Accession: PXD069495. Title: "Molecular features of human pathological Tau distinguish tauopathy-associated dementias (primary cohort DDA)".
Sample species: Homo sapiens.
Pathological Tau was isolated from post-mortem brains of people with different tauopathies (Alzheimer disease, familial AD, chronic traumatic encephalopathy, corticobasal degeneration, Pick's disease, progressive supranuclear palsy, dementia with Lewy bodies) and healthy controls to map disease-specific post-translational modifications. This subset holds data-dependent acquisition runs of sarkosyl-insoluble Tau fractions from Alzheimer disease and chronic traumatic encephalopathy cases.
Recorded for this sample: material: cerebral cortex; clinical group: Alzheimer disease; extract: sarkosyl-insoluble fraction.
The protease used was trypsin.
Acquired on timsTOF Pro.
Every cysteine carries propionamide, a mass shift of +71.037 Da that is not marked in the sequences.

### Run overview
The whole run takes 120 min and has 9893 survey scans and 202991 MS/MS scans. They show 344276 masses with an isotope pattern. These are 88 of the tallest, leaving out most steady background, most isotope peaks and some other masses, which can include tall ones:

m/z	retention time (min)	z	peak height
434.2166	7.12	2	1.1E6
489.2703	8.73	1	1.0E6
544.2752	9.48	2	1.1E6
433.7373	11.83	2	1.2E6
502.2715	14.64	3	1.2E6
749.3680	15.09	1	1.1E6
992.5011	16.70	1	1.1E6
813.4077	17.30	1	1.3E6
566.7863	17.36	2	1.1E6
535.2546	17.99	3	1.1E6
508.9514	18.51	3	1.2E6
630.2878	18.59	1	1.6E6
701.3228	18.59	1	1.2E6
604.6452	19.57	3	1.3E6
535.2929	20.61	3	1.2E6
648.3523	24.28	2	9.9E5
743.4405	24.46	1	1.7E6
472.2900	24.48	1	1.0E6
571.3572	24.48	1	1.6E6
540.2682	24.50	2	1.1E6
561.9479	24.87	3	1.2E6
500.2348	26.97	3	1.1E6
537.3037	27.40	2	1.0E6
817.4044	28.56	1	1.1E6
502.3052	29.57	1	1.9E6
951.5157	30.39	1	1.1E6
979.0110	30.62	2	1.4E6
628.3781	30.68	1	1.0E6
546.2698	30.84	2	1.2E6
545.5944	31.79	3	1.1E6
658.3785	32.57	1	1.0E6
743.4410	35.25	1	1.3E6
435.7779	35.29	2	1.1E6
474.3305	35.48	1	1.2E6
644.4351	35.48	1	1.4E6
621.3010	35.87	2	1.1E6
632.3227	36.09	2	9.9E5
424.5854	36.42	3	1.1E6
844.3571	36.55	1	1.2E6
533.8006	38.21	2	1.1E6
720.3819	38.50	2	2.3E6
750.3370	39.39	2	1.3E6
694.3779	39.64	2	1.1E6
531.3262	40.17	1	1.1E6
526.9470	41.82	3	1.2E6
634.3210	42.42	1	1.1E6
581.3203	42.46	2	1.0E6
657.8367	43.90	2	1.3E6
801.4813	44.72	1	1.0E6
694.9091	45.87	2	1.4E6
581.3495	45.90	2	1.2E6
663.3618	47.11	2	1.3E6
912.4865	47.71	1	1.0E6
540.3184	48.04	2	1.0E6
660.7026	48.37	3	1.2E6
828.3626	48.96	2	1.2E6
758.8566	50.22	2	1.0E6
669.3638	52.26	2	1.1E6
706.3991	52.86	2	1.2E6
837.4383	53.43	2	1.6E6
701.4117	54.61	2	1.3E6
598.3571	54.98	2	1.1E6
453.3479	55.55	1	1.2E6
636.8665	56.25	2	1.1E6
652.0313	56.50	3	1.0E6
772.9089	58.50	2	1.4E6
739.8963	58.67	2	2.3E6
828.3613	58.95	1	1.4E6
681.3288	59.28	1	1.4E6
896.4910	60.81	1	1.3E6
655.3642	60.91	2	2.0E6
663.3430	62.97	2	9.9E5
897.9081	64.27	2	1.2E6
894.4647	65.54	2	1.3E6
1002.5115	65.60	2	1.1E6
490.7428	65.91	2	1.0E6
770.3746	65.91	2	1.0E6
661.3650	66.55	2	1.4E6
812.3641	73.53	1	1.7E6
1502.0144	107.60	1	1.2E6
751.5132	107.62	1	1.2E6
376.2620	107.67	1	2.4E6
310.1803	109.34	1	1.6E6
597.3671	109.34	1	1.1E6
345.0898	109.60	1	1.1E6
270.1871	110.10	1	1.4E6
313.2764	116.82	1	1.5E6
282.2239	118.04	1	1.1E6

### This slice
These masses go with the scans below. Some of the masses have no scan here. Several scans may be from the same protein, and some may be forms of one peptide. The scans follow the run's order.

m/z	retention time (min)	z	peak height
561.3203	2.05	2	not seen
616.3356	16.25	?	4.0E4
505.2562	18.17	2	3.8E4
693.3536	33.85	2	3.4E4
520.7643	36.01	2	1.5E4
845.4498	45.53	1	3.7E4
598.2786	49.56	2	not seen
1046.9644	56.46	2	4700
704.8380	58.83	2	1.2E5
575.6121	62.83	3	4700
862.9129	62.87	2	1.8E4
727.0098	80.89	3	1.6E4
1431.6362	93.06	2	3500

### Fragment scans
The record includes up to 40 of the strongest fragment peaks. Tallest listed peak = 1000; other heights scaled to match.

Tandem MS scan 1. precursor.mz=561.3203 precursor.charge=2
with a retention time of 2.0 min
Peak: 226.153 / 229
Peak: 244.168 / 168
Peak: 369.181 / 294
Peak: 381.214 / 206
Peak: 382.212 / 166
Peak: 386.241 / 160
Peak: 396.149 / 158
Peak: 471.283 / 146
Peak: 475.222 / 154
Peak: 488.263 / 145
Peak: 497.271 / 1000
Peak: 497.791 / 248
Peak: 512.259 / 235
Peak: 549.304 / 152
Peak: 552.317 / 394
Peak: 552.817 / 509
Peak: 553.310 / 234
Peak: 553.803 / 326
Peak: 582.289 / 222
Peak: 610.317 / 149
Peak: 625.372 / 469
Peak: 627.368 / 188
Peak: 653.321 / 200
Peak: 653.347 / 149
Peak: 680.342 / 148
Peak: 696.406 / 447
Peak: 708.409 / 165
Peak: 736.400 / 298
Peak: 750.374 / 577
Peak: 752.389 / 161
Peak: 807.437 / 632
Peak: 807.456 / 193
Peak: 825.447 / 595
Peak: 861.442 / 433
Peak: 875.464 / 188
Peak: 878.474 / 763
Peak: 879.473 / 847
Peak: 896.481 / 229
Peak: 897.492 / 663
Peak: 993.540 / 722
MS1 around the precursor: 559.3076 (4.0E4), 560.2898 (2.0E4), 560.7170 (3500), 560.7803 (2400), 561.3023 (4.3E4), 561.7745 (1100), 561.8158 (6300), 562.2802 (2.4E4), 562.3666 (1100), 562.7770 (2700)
Annotation: 244.168 y(2) +PK | 386.241 y(4) +AA | 625.372 y(7) +PAA | 696.406 y(8) +A | 825.447 y(9) +E | 896.481 y(10) +A | 993.540 y(11) +P | 226.153 b(2) +KP | 497.271 b(5) +AEA | 736.400 b(8) +PAA | 807.437 b(9) +A | 878.474 b(10) +A | 488.263 b(11)++ +P | 861.442 b(10)-NH3 | 708.409 a(8) | 552.317 prec-H2O++ | 382.212 internal PAAAA | 552.817 prec-H2O++ isotope | 879.473 b(10) isotope
Proposed peptide: KPAEAPAAAAPK
Probability correct: 99%
Not ruled out: none
From: Dihydrolipoyllysine-residue succinyltransferase component of 2-oxoglutarate dehydrogenase complex, mitochondrial (DLST, P36957)

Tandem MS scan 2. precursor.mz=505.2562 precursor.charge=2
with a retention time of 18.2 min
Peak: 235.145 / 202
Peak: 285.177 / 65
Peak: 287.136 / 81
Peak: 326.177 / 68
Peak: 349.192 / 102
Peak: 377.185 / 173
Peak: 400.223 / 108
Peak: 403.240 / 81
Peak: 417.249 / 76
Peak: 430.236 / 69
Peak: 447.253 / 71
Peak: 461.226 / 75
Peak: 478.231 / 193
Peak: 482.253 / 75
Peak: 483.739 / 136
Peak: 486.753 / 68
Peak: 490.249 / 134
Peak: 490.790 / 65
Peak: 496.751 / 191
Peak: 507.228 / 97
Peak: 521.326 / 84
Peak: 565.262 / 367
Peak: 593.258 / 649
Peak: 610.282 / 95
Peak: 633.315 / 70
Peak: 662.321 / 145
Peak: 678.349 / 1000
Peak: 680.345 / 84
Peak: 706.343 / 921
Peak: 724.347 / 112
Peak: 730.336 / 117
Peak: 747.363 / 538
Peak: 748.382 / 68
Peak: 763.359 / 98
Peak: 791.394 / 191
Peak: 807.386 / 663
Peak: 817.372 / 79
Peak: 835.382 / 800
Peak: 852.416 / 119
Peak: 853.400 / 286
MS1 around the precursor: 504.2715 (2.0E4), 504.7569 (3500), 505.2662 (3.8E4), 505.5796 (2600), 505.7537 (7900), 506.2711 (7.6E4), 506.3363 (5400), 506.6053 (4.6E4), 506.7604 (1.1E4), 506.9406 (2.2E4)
Annotation: 377.185 y(3) +DSR | 478.231 y(4) +T | 593.258 y(5) +D | 706.343 y(6) +L | 763.359 y(7) +G | 417.249 b(4) | 633.315 b(6) +DT | 835.382 b(8) +DS | 730.336 b(7)-H2O | 817.372 b(8)-H2O
Proposed peptide: FVGLDTDSR
Probability correct: 99%
Not ruled out: none
From: Trafficking protein particle complex subunit 9 (TRAPPC9, Q96Q05)

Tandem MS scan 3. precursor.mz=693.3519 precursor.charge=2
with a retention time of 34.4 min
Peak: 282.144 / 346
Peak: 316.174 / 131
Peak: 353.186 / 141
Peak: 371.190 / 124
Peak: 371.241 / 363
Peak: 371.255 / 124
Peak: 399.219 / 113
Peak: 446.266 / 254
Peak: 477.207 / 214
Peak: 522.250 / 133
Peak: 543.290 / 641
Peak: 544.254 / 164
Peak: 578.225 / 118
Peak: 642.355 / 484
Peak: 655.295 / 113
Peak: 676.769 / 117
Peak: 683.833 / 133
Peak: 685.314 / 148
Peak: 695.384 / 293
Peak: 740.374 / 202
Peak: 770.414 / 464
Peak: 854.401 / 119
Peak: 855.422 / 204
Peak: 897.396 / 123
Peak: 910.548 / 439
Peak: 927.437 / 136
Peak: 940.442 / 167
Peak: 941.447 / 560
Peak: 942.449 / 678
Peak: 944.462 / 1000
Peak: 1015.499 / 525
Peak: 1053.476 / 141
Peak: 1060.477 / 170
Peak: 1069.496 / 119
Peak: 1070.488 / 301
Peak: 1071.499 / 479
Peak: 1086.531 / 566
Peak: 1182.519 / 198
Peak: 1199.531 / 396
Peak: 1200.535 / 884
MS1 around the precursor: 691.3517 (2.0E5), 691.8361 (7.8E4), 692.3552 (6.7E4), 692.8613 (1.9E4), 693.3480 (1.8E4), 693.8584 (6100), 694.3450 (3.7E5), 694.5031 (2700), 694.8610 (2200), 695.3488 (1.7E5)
Annotation: 371.241 y(3) +PVR | 543.290 y(5) +GD | 642.355 y(6) +V | 770.414 y(7) +Q | 944.462 y(8) +C | 1015.499 y(9) +A | 1086.531 y(10) +A | 371.190 b(4) | 927.437 y(8)-NH3 | 1069.496 y(10)-NH3 | 282.144 b(3)-H2O | 353.186 b(4)-H2O
Proposed peptide: EAVAACQVGDPVR
Probability correct: 99%
Not ruled out: none
From: Trafficking protein particle complex subunit 9 (TRAPPC9, Q96Q05)

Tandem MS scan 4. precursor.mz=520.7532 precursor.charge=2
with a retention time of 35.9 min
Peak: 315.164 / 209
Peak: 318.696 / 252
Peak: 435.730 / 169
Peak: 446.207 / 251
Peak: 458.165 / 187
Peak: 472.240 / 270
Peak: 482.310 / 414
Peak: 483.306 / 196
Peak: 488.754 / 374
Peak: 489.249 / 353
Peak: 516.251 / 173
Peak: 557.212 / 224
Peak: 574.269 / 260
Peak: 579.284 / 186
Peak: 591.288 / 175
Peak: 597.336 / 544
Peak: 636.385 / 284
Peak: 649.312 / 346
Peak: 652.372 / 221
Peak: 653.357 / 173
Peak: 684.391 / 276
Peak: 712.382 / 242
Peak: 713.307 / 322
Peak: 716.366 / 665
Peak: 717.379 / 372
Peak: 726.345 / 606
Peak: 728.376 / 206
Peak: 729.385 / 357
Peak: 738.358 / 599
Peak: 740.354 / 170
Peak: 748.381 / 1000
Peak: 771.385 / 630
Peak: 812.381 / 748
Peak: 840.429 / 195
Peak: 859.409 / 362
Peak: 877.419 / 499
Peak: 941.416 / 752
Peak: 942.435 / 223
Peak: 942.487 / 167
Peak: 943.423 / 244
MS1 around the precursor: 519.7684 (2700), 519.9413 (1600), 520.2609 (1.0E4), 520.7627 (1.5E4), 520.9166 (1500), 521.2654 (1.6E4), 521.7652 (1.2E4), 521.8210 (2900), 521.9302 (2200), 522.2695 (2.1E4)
Annotation: 557.212 y(4) | 713.307 y(5) +R | 812.381 y(6) +V | 941.416 y(7) +E | 728.376 b(6) | 859.409 b(7) +M | 649.312 y(5)-CH4SO | 748.381 y(6)-CH4SO | 877.419 y(7)-CH4SO
Proposed peptide: VEVRPM(ox)MY
Probability correct: 45%
Not ruled out: VEVRPMM(ox)Y, probability 45%; VEVRP(ox)MMY, probability 10%
From: Dihydrolipoyllysine-residue succinyltransferase component of 2-oxoglutarate dehydrogenase complex, mitochondrial (DLST, P36957)

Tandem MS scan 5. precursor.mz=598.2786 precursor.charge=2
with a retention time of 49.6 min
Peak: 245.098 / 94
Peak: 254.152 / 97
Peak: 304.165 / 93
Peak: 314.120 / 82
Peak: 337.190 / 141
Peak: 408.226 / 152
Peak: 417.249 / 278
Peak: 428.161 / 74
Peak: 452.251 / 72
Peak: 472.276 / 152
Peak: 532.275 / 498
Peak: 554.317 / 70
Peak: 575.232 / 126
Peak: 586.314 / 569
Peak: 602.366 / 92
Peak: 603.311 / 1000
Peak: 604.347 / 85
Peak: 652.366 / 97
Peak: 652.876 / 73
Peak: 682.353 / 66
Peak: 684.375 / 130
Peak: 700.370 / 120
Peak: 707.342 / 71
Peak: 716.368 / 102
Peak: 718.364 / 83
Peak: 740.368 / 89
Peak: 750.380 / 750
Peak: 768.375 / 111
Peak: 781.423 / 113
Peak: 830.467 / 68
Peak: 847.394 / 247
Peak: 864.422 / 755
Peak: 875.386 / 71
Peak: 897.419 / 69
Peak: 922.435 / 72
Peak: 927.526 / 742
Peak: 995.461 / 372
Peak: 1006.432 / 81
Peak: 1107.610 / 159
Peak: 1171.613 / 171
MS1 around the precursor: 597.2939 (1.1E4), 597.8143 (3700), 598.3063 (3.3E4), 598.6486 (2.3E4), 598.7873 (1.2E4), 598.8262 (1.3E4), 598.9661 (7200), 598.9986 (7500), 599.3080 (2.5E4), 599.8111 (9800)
Annotation: 304.165 y(2) +ER | 417.249 y(3) +I | 532.275 y(4) +D | 603.311 y(5) +A | 750.380 y(6) +F | 864.422 y(7) +N | 995.461 y(8) +M | 847.394 y(7)-NH3 | 314.120 b(3)-H2O | 428.161 b(4)-H2O | 575.232 b(5)-H2O
Proposed peptide: EAMNFADIER
Probability correct: 99%
Not ruled out: none
From: Dihydrolipoyllysine-residue succinyltransferase component of 2-oxoglutarate dehydrogenase complex, mitochondrial (DLST, P36957)

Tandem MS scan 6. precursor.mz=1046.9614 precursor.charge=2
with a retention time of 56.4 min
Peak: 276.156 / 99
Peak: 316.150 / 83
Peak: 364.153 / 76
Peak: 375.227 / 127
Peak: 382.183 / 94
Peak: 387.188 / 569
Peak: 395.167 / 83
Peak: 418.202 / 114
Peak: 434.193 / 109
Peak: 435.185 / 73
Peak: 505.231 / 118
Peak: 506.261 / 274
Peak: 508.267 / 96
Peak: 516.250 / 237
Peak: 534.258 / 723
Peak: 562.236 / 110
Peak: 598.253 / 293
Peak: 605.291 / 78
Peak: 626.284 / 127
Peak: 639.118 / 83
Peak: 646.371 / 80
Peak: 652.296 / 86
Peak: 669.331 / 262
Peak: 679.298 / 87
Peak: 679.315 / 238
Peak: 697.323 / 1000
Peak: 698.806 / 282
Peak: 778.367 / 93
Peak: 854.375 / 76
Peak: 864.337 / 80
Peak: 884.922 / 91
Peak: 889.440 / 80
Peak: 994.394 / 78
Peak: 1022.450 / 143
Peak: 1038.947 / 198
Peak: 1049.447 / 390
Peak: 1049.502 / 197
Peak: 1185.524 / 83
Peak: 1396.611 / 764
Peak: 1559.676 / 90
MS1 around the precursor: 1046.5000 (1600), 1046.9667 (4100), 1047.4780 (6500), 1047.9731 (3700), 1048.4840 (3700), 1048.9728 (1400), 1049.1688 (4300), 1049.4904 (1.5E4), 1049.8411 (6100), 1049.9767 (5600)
Annotation: 276.156 y(2) +EK | 375.227 y(3) +V | 1022.450 y(8) | 1185.524 y(9) +Y | 1396.611 y(11) +PN | 698.806 y(11)++ | 1559.676 y(12) +Y | 316.150 b(3) +TDV | 387.188 b(4) +A | 534.258 b(5) +F | 697.323 b(6) +Y | 516.250 b(5)-H2O | 679.315 b(6)-H2O | 506.261 a(5) | 669.331 a(6)
Proposed peptide: TDVAFYPNYEDCQTVEK
Probability correct: 99%
Not ruled out: none
From: Trafficking protein particle complex subunit 9 (TRAPPC9, Q96Q05)

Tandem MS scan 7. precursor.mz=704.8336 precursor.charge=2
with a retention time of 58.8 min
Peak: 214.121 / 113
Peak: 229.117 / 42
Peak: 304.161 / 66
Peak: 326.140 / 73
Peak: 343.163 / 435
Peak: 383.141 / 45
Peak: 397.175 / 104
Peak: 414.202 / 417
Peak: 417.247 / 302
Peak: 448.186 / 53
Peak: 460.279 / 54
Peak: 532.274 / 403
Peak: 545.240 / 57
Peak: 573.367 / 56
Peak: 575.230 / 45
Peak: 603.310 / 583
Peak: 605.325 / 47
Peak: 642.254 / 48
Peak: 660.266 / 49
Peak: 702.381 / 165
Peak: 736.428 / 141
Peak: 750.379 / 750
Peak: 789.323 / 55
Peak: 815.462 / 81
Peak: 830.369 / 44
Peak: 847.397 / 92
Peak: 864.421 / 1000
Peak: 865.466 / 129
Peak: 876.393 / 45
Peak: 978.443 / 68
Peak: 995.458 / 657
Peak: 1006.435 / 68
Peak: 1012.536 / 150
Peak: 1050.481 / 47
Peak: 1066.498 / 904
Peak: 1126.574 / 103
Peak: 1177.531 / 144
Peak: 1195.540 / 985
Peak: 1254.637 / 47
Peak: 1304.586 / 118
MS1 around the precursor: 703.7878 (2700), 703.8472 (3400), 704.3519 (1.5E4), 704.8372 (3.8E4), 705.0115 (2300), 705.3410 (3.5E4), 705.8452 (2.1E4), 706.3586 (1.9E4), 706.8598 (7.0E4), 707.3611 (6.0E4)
Relative to scan 5, the neutral mass is about 213.11 Da heavier. Recurring here: scan 5's y(2), y(3), y(4), y(5), y(6), y(7) and y(8).
Annotation: 304.161 y(2) +ER | 417.247 y(3) +I | 532.274 y(4) +D | 603.310 y(5) +A | 750.379 y(6) +F | 864.421 y(7) +N | 995.458 y(8) +M | 1066.498 y(9) +A | 1195.540 y(10) +E | 214.121 b(2) +NV | 343.163 b(3) +E | 414.202 b(4) +A | 545.240 b(5) +M | 847.397 y(7)-NH3 | 978.443 y(8)-NH3 | 1177.531 y(10)-H2O | 326.140 b(3)-NH3 | 397.175 b(4)-NH3 | 642.254 b(6)-NH3 | 789.323 b(7)-NH3 | 229.117 internal VE | 448.186 internal NFAD
Proposed peptide: NVEAMNFADIER
Probability correct: 99%
Not ruled out: none
From: Dihydrolipoyllysine-residue succinyltransferase component of 2-oxoglutarate dehydrogenase complex, mitochondrial (DLST, P36957)

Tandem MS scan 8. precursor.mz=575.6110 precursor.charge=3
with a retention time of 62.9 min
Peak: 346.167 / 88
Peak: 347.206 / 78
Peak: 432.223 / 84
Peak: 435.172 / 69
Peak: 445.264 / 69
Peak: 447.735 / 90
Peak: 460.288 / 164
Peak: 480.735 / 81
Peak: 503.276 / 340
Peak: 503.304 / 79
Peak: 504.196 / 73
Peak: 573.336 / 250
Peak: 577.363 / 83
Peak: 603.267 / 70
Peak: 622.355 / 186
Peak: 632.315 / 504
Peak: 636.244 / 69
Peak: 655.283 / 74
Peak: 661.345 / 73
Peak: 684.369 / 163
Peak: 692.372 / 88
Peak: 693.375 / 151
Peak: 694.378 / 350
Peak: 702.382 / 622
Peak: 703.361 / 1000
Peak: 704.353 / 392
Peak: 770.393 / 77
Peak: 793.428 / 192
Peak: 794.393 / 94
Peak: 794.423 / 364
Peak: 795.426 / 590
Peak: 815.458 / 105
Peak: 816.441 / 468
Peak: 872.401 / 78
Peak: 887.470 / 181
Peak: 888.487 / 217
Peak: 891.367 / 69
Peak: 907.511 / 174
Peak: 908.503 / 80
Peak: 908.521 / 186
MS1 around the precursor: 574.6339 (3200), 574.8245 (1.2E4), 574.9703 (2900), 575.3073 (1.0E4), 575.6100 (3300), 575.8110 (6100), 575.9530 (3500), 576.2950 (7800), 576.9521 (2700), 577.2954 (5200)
Annotation: 503.276 y(4) | 632.315 y(5) +E | 703.361 y(6) +A | 816.441 y(7) +I | 887.470 y(8) +A | 435.172 b(3) +CM(ox)L | 636.244 b(5) +SN | 693.375 y(13)-H2O++ | 504.196 b(4)-H2O | 891.367 b(8)-H2O
Proposed peptide: CM(ox)LSNTTAIAEAWAR
Probability correct: 99%
Not ruled out: none
From: Tubulin alpha-1A chain (TUBA1A, Q71U36) (or a close relative)

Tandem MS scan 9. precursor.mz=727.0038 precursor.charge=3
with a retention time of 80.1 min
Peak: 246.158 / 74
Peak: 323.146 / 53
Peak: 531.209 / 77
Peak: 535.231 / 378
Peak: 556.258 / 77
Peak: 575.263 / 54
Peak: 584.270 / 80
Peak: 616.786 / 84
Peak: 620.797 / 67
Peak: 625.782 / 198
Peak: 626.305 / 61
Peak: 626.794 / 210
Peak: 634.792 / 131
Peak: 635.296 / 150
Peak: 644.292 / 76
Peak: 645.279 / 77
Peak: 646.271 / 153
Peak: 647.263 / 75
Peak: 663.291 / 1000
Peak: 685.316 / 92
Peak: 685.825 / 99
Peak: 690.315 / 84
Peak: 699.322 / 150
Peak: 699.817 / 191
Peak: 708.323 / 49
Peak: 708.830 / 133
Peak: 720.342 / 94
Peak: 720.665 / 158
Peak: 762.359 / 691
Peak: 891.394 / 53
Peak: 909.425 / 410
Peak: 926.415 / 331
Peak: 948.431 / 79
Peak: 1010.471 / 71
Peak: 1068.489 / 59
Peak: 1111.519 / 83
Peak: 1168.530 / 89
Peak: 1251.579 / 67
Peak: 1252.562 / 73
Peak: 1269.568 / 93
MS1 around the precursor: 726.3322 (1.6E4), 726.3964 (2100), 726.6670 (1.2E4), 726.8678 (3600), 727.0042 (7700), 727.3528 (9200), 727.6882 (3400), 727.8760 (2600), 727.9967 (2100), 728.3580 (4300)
Annotation: 909.425 y(8) | 1010.471 y(9) +T | 690.315 y(14)++ | 535.231 b(5) | 891.394 y(8)-H2O | 1252.562 b(14)-H2O | 626.794 b(14)-H2O++
Proposed peptide: (pyro)-QASQHHGASPGAGTSAGCPFEK
Probability correct: 60%
Not ruled out: none
From: Uncharacterized protein ARRDC1-AS1 (ARRDC1-AS1, Q9H2J1), if the peptide is right

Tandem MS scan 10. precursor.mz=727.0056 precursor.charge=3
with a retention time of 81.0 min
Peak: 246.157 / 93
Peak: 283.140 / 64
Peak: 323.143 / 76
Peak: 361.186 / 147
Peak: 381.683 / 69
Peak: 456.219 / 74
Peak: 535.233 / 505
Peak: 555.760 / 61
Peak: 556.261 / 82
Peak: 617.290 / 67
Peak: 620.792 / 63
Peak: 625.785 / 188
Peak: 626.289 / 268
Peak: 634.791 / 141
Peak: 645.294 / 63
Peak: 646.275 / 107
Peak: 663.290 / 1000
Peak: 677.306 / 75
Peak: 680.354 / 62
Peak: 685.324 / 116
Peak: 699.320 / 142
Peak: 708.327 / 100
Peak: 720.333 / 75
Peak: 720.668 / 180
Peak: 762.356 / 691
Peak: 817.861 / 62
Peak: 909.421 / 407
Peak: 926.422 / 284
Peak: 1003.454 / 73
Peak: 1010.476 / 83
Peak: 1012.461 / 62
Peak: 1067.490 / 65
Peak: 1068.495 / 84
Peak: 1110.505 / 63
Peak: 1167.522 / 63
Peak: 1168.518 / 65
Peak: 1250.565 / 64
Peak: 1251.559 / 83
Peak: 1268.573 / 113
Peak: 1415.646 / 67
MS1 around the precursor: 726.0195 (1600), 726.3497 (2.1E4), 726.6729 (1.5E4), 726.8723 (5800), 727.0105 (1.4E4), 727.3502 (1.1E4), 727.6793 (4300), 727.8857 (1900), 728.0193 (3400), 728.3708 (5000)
Annotation: 909.421 y(8) | 1010.476 y(9) +T | 1067.490 y(10) +G | 535.233 b(5) | 677.306 y(5)-NH3 | 1068.495 y(10) isotope
Proposed peptide: (pyro)-QASQHHGASPGAGTSAGCPFEK
Probability correct: 60%
Not ruled out: none
From: Uncharacterized protein ARRDC1-AS1 (ARRDC1-AS1, Q9H2J1), if the peptide is right
Likely also present: GPQLFHMDPSGTFVQCDAR [z=3] - 246.157 y(2) | 283.140 b(3) | 361.186 y(3) | 663.290 y(5) | 680.354 b(6) | 762.356 y(6) | 926.422 b(8) | 1110.505 b(10) | 1167.522 b(11) | 1268.573 b(12) | 1415.646 b(13)

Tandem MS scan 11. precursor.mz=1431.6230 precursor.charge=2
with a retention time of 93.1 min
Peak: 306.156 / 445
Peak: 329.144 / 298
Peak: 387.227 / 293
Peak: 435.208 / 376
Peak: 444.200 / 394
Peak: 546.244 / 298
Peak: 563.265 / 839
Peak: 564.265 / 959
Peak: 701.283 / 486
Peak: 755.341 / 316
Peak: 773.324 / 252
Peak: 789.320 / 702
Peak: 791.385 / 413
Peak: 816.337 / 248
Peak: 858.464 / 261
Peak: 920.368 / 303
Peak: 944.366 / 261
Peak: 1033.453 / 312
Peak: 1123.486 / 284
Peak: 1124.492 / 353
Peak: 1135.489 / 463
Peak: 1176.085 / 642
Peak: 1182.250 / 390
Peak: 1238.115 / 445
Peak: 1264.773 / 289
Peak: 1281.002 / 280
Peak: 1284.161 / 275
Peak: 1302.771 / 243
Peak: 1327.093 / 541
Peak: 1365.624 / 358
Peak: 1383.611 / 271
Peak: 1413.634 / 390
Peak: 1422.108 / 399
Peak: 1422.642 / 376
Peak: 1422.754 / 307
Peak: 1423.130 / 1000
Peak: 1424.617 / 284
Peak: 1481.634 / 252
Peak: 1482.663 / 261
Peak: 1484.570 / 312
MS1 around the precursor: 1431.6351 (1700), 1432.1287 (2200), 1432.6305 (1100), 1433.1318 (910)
Annotation: 306.156 y(2) +MR | 435.208 y(3) +E | 563.265 y(4) +Q | 1123.486 y(9) | 1365.624 y(11) +EI | 329.144 b(3) +EAQ | 789.320 b(7) | 920.368 b(8) +M | 1033.453 b(9) +L | 546.244 y(4)-NH3 | 1422.642 prec-H2O++ | 1423.130 prec-NH3++ | 1124.492 y(9) isotope
Proposed peptide: EAQNTCAMLTTFN(deam)EIDMSNIQEMR
Probability correct: 35%
Not ruled out: none
From: Dihydrolipoyllysine-residue succinyltransferase component of 2-oxoglutarate dehydrogenase complex, mitochondrial (DLST, P36957), if the peptide is right

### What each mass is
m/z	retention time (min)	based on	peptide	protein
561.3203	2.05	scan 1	KPAEAPAAAAPK	DLST
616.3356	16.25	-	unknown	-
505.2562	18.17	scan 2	FVGLDTDSR	TRAPPC9
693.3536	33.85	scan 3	EAVAACQVGDPVR	TRAPPC9
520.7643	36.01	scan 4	VEVRPM(ox)MY (site uncertain)	DLST
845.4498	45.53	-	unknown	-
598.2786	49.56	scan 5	EAMNFADIER	DLST
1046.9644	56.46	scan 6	TDVAFYPNYEDCQTVEK	TRAPPC9
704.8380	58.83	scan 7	NVEAMNFADIER	DLST
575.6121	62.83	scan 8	CM(ox)LSNTTAIAEAWAR	TUBA1A (or a close relative)
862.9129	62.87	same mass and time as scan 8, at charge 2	CM(ox)LSNTTAIAEAWAR	TUBA1A (or a close relative)
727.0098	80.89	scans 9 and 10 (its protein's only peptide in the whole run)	(pyro)-QASQHHGASPGAGTSAGCPFEK (uncertain)	ARRDC1-AS1, if the peptide is right (rests on one peptide)
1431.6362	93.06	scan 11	EAQNTCAMLTTFN(deam)EIDMSNIQEMR (only a guess)	DLST, if the peptide is right

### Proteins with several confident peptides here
- Scans 1, 4, 5 and 7: 4 peptides of Dihydrolipoyllysine-residue succinyltransferase component of 2-oxoglutarate dehydrogenase complex, mitochondrial (DLST, P36957). These scans cover residues 154-165, 334-345 and 410-417 of its 453 residues. Scan 11 may belong here too.
- Scans 2, 3 and 6: 3 peptides of Trafficking protein particle complex subunit 9 (TRAPPC9, Q96Q05). These scans cover residues 130-146, 187-195 and 1030-1042 of its 1148 residues.